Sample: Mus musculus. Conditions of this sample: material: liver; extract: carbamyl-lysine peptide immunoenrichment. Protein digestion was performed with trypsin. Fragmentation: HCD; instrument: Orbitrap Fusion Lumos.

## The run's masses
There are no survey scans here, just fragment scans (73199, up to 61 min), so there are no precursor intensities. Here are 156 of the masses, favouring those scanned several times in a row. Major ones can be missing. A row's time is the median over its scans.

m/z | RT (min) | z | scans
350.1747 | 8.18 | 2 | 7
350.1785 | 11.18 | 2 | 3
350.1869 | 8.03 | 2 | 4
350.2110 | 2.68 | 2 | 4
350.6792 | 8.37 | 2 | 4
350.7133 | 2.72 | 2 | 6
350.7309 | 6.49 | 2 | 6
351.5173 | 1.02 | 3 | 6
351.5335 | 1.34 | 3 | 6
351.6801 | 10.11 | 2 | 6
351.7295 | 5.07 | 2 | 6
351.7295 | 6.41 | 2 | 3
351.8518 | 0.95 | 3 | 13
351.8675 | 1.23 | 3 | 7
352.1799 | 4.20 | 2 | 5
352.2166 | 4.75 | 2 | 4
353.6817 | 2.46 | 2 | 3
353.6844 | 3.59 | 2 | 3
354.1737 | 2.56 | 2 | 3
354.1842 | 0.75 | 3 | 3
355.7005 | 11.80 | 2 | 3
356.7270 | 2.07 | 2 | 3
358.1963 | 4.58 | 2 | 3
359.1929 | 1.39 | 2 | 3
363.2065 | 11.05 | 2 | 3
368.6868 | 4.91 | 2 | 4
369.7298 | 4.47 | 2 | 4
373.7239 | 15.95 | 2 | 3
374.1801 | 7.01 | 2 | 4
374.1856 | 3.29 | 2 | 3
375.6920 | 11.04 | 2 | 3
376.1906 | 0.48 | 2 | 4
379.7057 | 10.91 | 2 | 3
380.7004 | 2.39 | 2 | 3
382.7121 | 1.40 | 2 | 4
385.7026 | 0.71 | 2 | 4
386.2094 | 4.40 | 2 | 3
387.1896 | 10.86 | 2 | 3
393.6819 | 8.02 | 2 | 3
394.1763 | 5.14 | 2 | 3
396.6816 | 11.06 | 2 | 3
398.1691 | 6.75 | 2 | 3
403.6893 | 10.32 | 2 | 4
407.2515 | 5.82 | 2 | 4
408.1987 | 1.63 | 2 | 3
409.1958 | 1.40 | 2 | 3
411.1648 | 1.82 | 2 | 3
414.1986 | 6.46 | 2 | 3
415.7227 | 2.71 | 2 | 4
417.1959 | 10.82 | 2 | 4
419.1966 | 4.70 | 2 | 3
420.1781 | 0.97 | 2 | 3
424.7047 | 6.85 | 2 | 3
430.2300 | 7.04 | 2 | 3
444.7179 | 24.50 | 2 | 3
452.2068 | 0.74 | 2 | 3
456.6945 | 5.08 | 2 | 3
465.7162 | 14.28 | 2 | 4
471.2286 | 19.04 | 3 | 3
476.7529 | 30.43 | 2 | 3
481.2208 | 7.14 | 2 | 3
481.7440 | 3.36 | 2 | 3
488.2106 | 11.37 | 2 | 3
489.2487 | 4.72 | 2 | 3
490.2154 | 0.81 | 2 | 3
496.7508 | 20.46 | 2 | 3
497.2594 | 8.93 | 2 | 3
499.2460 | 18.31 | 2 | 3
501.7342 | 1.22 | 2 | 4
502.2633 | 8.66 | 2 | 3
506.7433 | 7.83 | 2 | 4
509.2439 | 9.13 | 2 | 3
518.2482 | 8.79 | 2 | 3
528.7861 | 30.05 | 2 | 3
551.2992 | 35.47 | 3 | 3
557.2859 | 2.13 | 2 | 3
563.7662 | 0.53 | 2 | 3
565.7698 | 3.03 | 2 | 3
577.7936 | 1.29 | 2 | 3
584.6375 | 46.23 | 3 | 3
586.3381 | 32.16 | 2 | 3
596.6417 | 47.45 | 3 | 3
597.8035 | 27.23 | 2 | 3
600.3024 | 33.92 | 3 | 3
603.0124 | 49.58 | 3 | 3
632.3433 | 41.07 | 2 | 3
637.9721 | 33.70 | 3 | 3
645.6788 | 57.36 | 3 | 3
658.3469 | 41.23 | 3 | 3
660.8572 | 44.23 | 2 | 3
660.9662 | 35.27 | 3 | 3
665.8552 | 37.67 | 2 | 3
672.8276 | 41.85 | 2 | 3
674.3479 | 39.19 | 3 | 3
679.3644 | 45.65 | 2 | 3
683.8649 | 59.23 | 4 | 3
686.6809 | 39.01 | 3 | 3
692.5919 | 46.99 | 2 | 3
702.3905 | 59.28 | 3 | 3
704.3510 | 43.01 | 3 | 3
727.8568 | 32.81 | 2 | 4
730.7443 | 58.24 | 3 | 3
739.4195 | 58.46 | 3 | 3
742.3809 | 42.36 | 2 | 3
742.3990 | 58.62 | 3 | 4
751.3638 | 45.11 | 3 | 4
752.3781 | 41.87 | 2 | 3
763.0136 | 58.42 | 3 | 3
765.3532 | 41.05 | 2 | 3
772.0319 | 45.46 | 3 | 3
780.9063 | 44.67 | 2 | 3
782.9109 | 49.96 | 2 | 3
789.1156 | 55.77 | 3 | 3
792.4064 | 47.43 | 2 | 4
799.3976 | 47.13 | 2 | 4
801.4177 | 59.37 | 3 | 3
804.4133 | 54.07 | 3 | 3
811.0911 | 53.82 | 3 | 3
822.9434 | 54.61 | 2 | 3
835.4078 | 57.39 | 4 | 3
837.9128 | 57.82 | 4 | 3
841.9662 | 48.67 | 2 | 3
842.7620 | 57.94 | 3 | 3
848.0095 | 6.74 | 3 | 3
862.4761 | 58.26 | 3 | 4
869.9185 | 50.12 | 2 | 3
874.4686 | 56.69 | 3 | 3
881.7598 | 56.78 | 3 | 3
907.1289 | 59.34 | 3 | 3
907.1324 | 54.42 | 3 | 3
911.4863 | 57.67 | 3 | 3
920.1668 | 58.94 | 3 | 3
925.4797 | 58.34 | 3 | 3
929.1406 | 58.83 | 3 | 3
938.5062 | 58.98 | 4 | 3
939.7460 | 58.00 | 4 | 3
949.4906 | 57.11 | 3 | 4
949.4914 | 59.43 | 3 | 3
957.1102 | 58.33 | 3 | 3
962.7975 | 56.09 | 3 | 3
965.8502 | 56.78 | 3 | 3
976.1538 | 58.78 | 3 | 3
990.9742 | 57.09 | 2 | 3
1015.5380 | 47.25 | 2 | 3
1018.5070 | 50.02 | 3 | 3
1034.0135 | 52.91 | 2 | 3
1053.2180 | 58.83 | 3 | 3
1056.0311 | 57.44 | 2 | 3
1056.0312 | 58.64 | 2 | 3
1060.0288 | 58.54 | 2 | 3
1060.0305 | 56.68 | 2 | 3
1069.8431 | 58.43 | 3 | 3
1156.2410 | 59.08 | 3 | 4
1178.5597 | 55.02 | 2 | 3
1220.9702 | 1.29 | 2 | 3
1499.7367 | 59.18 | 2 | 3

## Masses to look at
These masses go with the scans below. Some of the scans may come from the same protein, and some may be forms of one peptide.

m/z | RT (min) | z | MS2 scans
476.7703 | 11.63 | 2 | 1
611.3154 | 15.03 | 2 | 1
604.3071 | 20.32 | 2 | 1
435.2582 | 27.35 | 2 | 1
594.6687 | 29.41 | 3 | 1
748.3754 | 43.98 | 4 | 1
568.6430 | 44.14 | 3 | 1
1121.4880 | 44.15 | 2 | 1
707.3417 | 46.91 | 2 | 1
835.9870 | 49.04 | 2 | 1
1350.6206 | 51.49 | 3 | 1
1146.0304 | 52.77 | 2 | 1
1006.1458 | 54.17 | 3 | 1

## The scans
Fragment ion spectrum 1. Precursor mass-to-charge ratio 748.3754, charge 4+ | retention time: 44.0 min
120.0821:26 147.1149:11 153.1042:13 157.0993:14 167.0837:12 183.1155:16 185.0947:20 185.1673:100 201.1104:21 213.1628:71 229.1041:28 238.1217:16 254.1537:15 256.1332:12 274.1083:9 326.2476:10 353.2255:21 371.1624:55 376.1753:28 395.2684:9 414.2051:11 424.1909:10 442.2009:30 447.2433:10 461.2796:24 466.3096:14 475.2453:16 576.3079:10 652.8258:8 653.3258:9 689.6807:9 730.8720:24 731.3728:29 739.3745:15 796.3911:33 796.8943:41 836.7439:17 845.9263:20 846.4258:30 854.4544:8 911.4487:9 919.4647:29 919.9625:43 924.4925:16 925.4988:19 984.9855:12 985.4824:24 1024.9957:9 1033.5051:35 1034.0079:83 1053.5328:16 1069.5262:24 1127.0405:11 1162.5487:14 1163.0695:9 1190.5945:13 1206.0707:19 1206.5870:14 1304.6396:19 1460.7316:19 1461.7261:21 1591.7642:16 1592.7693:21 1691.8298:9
Best hit: VIISAPSADAPMFVMGVNHEK(cam)YDNSLK - fairly high
Protein: Glyceraldehyde-3-phosphate dehydrogenase (Gapdh, P16858)
Peaks accounted for:
- 120.0821: imm F
- 147.1149: y1+
- 157.0993: int GV
- 167.0837: int PS-H2O
- 185.0947: int PS
- 185.1673: a2+
- 201.1104: int PM-CO
- 213.1628: b2+
- 229.1041: int PM
- 238.1217: int SAP-H2O
- 256.1332: int SAP
- 274.1083: int SAD
- 326.2476: b3+
- 371.1624: int PSAD
- 376.1753: int PMF
- 395.2684: b4-H2O+
- 442.2009: int PSADA
- 461.2796: y4+
- 466.3096: b5-H2O+
- 475.2453: int PMFV
- 576.3079: y5+
- 652.8258: y10++
- 653.3258: y10++ M+1
- 730.8720: y12++
- 731.3728: y12++ M+1
- 739.3745: y6+
- 796.3911: y13++
- 796.8943: y13++ M+1
- 845.9263: y14++
- 846.4258: y14++ M+1
- 919.4647: y15++
- 919.9625: y15++ M+1
- 924.4925: y7+
- 925.4988: b10+
- 984.9855: y16++
- 985.4824: y16++ M+1
- 1033.5051: y17++
- 1034.0079: b20++
- 1053.5328: y8+
- 1190.5945: y9+
- 1304.6396: y10+
- 1460.7316: y12+
- 1461.7261: y12+ M+1
- 1591.7642: y13+
- 1592.7693: y13+ M+1

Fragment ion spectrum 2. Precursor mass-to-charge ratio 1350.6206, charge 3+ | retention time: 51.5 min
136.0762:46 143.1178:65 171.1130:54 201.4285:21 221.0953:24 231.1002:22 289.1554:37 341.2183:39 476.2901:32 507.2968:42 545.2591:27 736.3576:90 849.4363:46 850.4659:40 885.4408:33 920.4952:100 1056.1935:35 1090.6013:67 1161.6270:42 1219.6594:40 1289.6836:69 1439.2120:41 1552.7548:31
Best hit: GILGYTEDQVVSC(cam)DFNSNSHSSTFDAGAGIALNDNFVK - low
Protein: Glyceraldehyde-3-phosphate dehydrogenase (Gapdh, P16858), if the peptide is right
Peaks accounted for:
- 136.0762: imm Y
- 143.1178: a2+
- 171.1130: b2+
- 341.2183: b4+
- 507.2968: y4+
- 736.3576: y6+
- 849.4363: y7+
- 920.4952: y8+
- 1090.6013: y10+
- 1161.6270: y11+
- 1289.6836: y13+

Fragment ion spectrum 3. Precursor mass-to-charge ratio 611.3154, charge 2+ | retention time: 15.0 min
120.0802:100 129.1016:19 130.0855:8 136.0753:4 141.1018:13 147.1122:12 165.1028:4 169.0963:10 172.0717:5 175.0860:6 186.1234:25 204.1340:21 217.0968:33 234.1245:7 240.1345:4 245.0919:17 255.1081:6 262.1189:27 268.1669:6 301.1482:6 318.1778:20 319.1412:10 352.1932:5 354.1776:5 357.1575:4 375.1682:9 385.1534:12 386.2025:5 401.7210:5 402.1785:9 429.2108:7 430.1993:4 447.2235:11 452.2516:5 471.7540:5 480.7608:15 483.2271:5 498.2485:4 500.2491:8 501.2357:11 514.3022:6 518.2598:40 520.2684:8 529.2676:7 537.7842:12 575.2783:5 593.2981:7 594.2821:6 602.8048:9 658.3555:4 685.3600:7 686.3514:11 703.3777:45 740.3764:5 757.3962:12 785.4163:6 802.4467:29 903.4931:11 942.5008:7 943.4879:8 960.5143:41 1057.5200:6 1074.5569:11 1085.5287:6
Best hit: FNGTVK(cam)AENGK - medium
Protein: Glyceraldehyde-3-phosphate dehydrogenase (Gapdh, P16858), if the peptide is right
Peaks accounted for:
- 120.0802: imm F
- 129.1016: y1-H2O+
- 130.0855: y1-NH3+
- 147.1122: y1+
- 172.0717: int NG
- 186.1234: y2-H2O+
- 204.1340: y2+
- 234.1245: a2+
- 245.0919: b2-NH3+
- 262.1189: b2+
- 301.1482: y3-NH3+
- 318.1778: y3+
- 319.1412: b3+
- 352.1932: y6++
- 386.2025: int K(cam)AE
- 401.7210: y7++
- 402.1785: b4-H2O+
- 429.2108: y4-H2O+
- 430.1993: y4-NH3+
- 447.2235: y4+
- 452.2516: y8++
- 471.7540: y9-H2O++
- 480.7608: y9++
- 500.2491: y5-H2O+
- 518.2598: y5+
- 529.2676: y10-NH3++
- 537.7842: y10++
- 602.8048: precursor-NH3++
- 685.3600: y6-H2O+
- 703.3777: y6+
- 757.3962: b7-H2O+
- 785.4163: y7-NH3+
- 802.4467: y7+
- 903.4931: y8+
- 942.5008: y9-H2O+
- 943.4879: y9-NH3+
- 960.5143: y9+
- 1057.5200: b10-H2O+
- 1074.5569: y10+

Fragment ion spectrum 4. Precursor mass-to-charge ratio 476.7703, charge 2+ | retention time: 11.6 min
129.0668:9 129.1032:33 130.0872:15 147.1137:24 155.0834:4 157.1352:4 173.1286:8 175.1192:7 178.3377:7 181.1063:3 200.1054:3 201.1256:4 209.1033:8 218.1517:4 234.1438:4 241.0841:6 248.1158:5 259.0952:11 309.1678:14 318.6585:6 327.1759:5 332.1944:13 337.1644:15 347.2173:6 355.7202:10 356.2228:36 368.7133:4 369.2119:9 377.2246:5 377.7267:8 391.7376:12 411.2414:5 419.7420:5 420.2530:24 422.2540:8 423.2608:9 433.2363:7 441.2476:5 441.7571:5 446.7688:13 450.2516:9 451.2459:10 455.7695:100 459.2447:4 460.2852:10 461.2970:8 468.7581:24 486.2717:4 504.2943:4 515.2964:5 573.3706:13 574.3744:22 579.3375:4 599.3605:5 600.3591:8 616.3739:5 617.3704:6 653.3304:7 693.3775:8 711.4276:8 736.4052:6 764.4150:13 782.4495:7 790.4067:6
Best hit: AGAHLK(carb)GGAK - fairly high
Protein: Glyceraldehyde-3-phosphate dehydrogenase (Gapdh, P16858)
Peaks accounted for:
- 129.0668: b2+
- 129.1032: y1-H2O+
- 130.0872: y1-NH3+
- 147.1137: y1+
- 200.1054: b3+
- 201.1256: y2-NH3+
- 218.1517: y2+
- 309.1678: a4+
- 332.1944: y4+
- 337.1644: b4+
- 368.7133: y7-NH3++
- 377.2246: y7++
- 422.2540: a5+
- 450.2516: b5+
- 486.2717: y5-NH3+
- 599.3605: y6-NH3+
- 616.3739: y6+
- 736.4052: y7-NH3+

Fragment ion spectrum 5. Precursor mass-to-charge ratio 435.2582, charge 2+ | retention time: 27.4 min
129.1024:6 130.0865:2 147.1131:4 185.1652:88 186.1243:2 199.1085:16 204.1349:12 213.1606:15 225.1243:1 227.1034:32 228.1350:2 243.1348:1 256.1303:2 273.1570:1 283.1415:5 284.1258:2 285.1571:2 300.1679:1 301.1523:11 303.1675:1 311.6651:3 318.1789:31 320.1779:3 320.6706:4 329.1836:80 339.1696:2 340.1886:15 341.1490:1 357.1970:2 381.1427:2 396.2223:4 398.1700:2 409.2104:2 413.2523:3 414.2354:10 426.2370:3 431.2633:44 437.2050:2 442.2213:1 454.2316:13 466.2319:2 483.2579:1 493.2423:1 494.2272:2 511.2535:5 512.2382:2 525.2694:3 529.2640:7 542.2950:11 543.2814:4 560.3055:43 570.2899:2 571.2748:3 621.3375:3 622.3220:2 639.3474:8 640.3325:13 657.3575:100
Best hit: VIPELNGK - high
Protein: Glyceraldehyde-3-phosphate dehydrogenase (Gapdh, P16858)
Peaks accounted for:
- 129.1024: y1-H2O+
- 130.0865: y1-NH3+
- 147.1131: y1+
- 185.1652: a2+
- 186.1243: y2-H2O+
- 199.1085: int PE-CO
- 204.1349: y2+
- 213.1606: b2+
- 225.1243: int EL-H2O
- 227.1034: int PE
- 228.1350: int LN
- 243.1348: int EL
- 285.1571: int LNG
- 300.1679: y3-H2O+
- 301.1523: y3-NH3+
- 318.1789: y3+
- 320.1779: y6-H2O++
- 320.6706: y6-NH3++
- 329.1836: y6++
- 340.1886: int IPE
- 413.2523: y4-H2O+
- 414.2354: y4-NH3+
- 431.2633: y4+
- 454.2316: int PELN
- 511.2535: int PELNG
- 542.2950: y5-H2O+
- 543.2814: y5-NH3+
- 560.3055: y5+
- 639.3474: y6-H2O+
- 640.3325: y6-NH3+
- 657.3575: y6+

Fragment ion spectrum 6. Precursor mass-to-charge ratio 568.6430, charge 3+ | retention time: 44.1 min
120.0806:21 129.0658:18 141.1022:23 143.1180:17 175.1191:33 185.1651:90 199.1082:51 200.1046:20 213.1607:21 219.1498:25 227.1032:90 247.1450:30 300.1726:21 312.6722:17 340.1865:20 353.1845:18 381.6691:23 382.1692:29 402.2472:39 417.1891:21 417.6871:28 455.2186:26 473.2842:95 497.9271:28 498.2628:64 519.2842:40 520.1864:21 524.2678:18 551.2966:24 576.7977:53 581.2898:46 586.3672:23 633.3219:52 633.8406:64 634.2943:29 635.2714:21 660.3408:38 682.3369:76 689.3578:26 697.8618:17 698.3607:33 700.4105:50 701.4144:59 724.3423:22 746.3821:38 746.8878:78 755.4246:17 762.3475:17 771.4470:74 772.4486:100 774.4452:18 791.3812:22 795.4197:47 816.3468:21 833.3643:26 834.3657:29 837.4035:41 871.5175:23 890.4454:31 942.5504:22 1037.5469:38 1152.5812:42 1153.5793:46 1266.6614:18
Relative to scan 5, this peptide measures about 834.41 Da heavier. The peaks in common include scan 5's b2+. Shifted by that mass, divided by the ion's charge: that scan's y3+ to 1152.5812 (y10+ here), y6++ to 746.3821 (y13++ here).
Best hit: VIPELNGK(cm)LTGMAFR - medium
Protein: Glyceraldehyde-3-phosphate dehydrogenase (Gapdh, P16858), if the peptide is right
Peaks accounted for:
- 120.0806: imm F
- 175.1191: y1+
- 185.1651: a2+
- 213.1607: b2+
- 340.1865: int IPE
- 497.9271: y13+++
- 524.2678: y4+
- 576.7977: y10++
- 581.2898: y5+
- 682.3369: y6+
- 697.8618: y12++
- 746.3821: y13++
- 795.4197: y7+
- 1152.5812: y10+
- 1153.5793: y10+ M+1

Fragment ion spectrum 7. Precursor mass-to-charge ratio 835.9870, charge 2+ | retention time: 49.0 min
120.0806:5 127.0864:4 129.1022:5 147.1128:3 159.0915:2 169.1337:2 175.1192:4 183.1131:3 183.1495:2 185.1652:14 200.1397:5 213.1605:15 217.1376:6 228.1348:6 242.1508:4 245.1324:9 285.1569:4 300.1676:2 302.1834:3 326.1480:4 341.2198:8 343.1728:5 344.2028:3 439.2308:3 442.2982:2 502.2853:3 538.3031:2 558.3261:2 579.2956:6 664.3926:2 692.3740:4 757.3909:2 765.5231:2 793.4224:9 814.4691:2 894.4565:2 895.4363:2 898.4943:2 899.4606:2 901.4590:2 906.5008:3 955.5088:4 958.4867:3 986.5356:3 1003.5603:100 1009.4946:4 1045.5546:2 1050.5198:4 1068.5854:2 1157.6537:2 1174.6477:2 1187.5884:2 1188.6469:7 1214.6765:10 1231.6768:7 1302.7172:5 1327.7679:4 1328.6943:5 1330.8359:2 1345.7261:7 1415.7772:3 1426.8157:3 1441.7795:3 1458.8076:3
Best hit: LVINGK(carb)PITIFQER - fairly high
Protein: Glyceraldehyde-3-phosphate dehydrogenase (Gapdh, P16858)
Peaks accounted for:
- 120.0806: imm F
- 175.1192: y1+
- 185.1652: a2+
- 200.1397: int IN-CO
- 213.1605: b2+
- 228.1348: int IN
- 285.1569: int ING
- 343.1728: int NGK(carb)
- 502.2853: y8++
- 579.2956: y4+
- 692.3740: y5+
- 793.4224: y6+
- 906.5008: y7+
- 986.5356: y8-NH3+
- 1003.5603: y8+
- 1231.6768: y10+
- 1328.6943: y11-NH3+
- 1345.7261: y11+
- 1441.7795: y12-NH3+
- 1458.8076: y12+

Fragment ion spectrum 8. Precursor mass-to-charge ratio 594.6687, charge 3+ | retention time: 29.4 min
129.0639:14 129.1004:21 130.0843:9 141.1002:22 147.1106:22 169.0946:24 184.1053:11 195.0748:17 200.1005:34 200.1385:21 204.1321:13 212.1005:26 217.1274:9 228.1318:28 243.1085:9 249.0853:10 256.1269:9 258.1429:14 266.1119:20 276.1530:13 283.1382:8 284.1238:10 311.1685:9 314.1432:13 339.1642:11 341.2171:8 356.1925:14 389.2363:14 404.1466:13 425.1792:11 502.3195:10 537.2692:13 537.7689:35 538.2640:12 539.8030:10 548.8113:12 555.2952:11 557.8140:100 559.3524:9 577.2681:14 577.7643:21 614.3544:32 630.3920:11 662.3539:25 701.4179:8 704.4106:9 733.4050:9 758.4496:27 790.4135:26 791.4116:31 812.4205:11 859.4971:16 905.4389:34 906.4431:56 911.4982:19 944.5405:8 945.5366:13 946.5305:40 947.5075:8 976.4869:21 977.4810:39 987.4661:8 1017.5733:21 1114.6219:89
Best hit: GAAQNIIPASTGAAK(cam)AVGK - medium
Protein: Glyceraldehyde-3-phosphate dehydrogenase (Gapdh, P16858), if the peptide is right
Peaks accounted for:
- 129.0639: b2+
- 129.1004: y1-H2O+
- 130.0843: y1-NH3+
- 147.1106: y1+
- 200.1005: b3+
- 204.1321: y2+
- 228.1318: int AVG
- 256.1269: int PAS
- 314.1432: int AQN
- 341.2171: int NII
- 356.1925: int QNI
- 425.1792: b5-NH3+
- 537.2692: b6-H2O+
- 538.2640: b6-NH3+
- 548.8113: y12-H2O++
- 555.2952: b6+
- 557.8140: y12++
- 559.3524: y5+
- 614.3544: y13++
- 630.3920: y6+
- 701.4179: y7+
- 758.4496: y8+
- 859.4971: y9+
- 946.5305: y10+
- 1017.5733: y11+
- 1114.6219: y12+

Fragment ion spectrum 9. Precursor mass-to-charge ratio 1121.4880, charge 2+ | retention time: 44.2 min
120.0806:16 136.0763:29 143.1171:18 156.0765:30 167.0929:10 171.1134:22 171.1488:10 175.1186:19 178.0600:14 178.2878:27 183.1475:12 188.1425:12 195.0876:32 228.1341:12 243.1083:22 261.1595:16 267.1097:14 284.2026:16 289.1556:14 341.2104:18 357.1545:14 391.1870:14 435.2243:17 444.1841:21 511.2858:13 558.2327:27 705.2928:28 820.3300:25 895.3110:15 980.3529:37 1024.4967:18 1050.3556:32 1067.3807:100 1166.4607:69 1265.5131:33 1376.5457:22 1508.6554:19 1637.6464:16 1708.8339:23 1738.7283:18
Best hit: GILGYTEDQVVSC(cam)DFNSNSH - high
Protein: Glyceraldehyde-3-phosphate dehydrogenase (Gapdh, P16858)
Peaks accounted for:
- 120.0806: imm F
- 136.0763: imm Y
- 143.1171: a2+
- 156.0765: y1+
- 171.1134: b2+
- 228.1341: int QV
- 243.1083: y2+
- 357.1545: y3+
- 435.2243: int LGYT
- 444.1841: y4+
- 558.2327: y5+
- 705.2928: y6+
- 820.3300: y7+
- 980.3529: y8+
- 1050.3556: y9-NH3+
- 1067.3807: y9+
- 1166.4607: y10+
- 1265.5131: y11+
- 1376.5457: y12-NH3+
- 1637.6464: y14+
- 1738.7283: y15+

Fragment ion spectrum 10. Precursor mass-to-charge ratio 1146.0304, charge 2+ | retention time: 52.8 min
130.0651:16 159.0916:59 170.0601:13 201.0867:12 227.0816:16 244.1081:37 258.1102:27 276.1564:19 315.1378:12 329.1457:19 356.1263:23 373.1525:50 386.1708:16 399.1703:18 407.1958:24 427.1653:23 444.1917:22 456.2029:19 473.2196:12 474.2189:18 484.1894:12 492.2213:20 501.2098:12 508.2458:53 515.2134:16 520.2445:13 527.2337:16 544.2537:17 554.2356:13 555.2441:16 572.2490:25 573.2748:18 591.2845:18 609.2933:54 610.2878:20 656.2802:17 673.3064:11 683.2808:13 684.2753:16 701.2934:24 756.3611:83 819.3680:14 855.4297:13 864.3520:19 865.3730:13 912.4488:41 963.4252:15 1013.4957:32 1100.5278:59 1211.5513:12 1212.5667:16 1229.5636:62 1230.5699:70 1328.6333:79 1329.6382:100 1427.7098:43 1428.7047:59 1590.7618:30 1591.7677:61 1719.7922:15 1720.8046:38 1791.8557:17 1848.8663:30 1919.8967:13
Best hit: WGEAGAEYVVESTGVFTTMEK - high
Protein: Glyceraldehyde-3-phosphate dehydrogenase (Gapdh, P16858)
Peaks accounted for:
- 159.0916: imm W
- 201.0867: int EA
- 244.1081: b2+
- 258.1102: int GEA
- 276.1564: y2+
- 329.1457: int EAGA
- 373.1525: b3+
- 407.1958: y3+
- 444.1917: b4+
- 501.2098: b5+
- 508.2458: y4+
- 544.2537: a6+
- 554.2356: b6-H2O+
- 572.2490: b6+
- 591.2845: y5-H2O+
- 609.2933: y5+
- 683.2808: b7-H2O+
- 701.2934: b7+
- 756.3611: y6+
- 855.4297: y7+
- 864.3520: b8+
- 912.4488: y8+
- 963.4252: b9+
- 1013.4957: y9+
- 1100.5278: y10+
- 1211.5513: y11-H2O+
- 1212.5667: y11-NH3+
- 1229.5636: y11+
- 1230.5699: y11+ M+1
- 1328.6333: y12+
- 1329.6382: y12+ M+1
- 1427.7098: y13+
- 1428.7047: y13+ M+1
- 1590.7618: y14+
- 1719.7922: y15+

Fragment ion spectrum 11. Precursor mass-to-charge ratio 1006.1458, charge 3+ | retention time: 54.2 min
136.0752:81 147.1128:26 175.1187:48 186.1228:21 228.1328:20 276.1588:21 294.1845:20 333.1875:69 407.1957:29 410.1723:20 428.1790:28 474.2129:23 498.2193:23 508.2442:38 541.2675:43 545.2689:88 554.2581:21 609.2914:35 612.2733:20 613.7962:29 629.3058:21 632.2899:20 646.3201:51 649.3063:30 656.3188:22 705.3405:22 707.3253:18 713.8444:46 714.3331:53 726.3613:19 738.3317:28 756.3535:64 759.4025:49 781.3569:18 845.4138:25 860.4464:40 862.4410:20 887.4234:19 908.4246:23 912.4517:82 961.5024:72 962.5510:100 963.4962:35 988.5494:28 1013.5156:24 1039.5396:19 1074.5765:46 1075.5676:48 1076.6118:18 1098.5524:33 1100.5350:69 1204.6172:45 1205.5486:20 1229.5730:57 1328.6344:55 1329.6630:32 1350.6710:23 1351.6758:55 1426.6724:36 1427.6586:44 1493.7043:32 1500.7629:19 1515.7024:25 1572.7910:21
Relative to scan 10, this peptide measures about 725.37 Da heavier. Shared peaks include scan 10's y3+, y4+, y5+, y6+, y9+, y10+, y11+ and y12+. Shifted by that mass: scan 10's b7+ to 1426.6724 (b13+ here).
Best hit: DPTNIK(cam)WGEAGAEYVVESTGVFTTMEK - medium
Protein: Glyceraldehyde-3-phosphate dehydrogenase (Gapdh, P16858), if the peptide is right
Peaks accounted for:
- 136.0752: imm Y
- 147.1128: y1+
- 276.1588: y2+
- 407.1957: y3+
- 410.1723: b4-H2O+
- 428.1790: b4+
- 508.2442: y4+
- 541.2675: b5+
- 609.2914: y5+
- 613.7962: b11++
- 649.3063: b12++
- 656.3188: y12-NH3++
- 705.3405: y13-H2O++
- 713.8444: b13++
- 756.3535: y6+
- 887.4234: y16-NH3++
- 912.4517: b7+
- 1013.5156: y9+
- 1100.5350: y10+
- 1229.5730: y11+
- 1328.6344: y12+
- 1426.6724: b13+
- 1572.7910: y14-H2O+

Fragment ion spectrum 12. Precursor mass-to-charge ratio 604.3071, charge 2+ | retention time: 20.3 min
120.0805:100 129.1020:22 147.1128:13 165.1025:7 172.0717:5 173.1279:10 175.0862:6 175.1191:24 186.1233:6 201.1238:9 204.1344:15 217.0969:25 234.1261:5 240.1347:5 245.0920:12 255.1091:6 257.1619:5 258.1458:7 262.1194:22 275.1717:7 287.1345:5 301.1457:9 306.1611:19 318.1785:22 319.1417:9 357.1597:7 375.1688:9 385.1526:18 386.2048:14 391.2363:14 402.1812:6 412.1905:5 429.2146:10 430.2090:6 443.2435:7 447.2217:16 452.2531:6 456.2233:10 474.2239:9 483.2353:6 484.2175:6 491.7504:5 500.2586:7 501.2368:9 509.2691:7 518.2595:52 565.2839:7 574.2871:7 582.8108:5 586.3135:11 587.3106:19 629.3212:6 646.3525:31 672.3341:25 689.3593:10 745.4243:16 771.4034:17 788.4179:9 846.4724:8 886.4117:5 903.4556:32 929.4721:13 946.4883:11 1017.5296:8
Best hit: FNGTVK(carb)AENGK - fairly high
Protein: Glyceraldehyde-3-phosphate dehydrogenase (Gapdh, P16858)
Peaks accounted for:
- 120.0805: imm F
- 129.1020: y1-H2O+
- 147.1128: y1+
- 172.0717: int NG
- 173.1279: int TV-CO
- 186.1233: y2-H2O+
- 201.1238: int TV
- 204.1344: y2+
- 234.1261: a2+
- 240.1347: int GTV-H2O
- 245.0920: b2-NH3+
- 258.1458: int GTV
- 262.1194: b2+
- 318.1785: y3+
- 319.1417: b3+
- 386.2048: y7-NH3++
- 402.1812: b4-H2O+
- 429.2146: y4-H2O+
- 447.2217: y4+
- 518.2595: y5+
- 689.3593: y6+
- 771.4034: y7-NH3+
- 788.4179: y7+
- 929.4721: y9-NH3+
- 946.4883: y9+

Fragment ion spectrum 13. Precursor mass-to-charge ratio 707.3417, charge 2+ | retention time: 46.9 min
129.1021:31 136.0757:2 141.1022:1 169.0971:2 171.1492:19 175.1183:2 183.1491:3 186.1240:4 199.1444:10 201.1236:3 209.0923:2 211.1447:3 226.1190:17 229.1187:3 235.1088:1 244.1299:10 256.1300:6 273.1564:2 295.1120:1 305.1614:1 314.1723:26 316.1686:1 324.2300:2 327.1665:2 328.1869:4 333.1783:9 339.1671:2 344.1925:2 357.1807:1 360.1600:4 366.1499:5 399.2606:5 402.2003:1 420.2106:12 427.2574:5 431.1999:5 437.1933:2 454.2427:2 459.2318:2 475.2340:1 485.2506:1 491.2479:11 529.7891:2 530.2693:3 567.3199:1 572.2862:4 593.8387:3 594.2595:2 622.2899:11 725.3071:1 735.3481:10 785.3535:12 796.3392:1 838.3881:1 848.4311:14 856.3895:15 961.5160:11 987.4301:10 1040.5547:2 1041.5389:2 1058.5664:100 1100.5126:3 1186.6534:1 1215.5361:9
Best hit: VVDLMAYMASK(cam)E - medium
Protein: Glyceraldehyde-3-phosphate dehydrogenase (Gapdh, P16858), if the peptide is right
Peaks accounted for:
- 136.0757: imm Y
- 171.1492: a2+
- 199.1444: b2+
- 314.1723: b3+
- 316.1686: int LMA
- 328.1869: int VDL
- 333.1783: y2+
- 344.1925: int ASK(cam)
- 360.1600: int DLM
- 366.1499: int MAY
- 399.2606: a4+
- 402.2003: y3-H2O+
- 420.2106: y3+
- 427.2574: b4+
- 431.1999: int DLMA
- 459.2318: int VDLM
- 475.2340: int MASK(cam)
- 491.2479: y4+
- 622.2899: y5+
- 785.3535: y6+
- 856.3895: y7+
- 987.4301: y8+
- 1100.5126: y9+
- 1215.5361: y10+

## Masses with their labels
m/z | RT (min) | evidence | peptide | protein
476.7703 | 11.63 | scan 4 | AGAHLK(carb)GGAK | Gapdh
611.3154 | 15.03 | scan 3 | FNGTVK(cam)AENGK (uncertain) | Gapdh, if the peptide is right
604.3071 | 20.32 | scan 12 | FNGTVK(carb)AENGK | Gapdh
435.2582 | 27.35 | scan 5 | VIPELNGK | Gapdh
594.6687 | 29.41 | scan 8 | GAAQNIIPASTGAAK(cam)AVGK (uncertain) | Gapdh, if the peptide is right
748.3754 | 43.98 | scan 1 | VIISAPSADAPMFVMGVNHEK(cam)YDNSLK | Gapdh
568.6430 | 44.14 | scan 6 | VIPELNGK(cm)LTGMAFR (uncertain) | Gapdh, if the peptide is right
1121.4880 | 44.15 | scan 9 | GILGYTEDQVVSC(cam)DFNSNSH | Gapdh
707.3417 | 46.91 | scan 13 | VVDLMAYMASK(cam)E (uncertain) | Gapdh, if the peptide is right
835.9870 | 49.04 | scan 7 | LVINGK(carb)PITIFQER | Gapdh
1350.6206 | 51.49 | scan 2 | GILGYTEDQVVSC(cam)DFNSNSHSSTFDAGAGIALNDNFVK (uncertain) | Gapdh, if the peptide is right
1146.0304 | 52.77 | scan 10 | WGEAGAEYVVESTGVFTTMEK | Gapdh
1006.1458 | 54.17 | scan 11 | DPTNIK(cam)WGEAGAEYVVESTGVFTTMEK (uncertain) | Gapdh, if the peptide is right

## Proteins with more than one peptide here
- Scans 1, 4, 5, 7, 9, 10 and 12: 7 peptides of Glyceraldehyde-3-phosphate dehydrogenase (Gapdh, P16858). These scans cover residues 54-78, 85-115, 117-143, 218-225 and 270-289 of its 333 residues. Scans 2, 3, 6, 8, 11 and 13 may belong here too.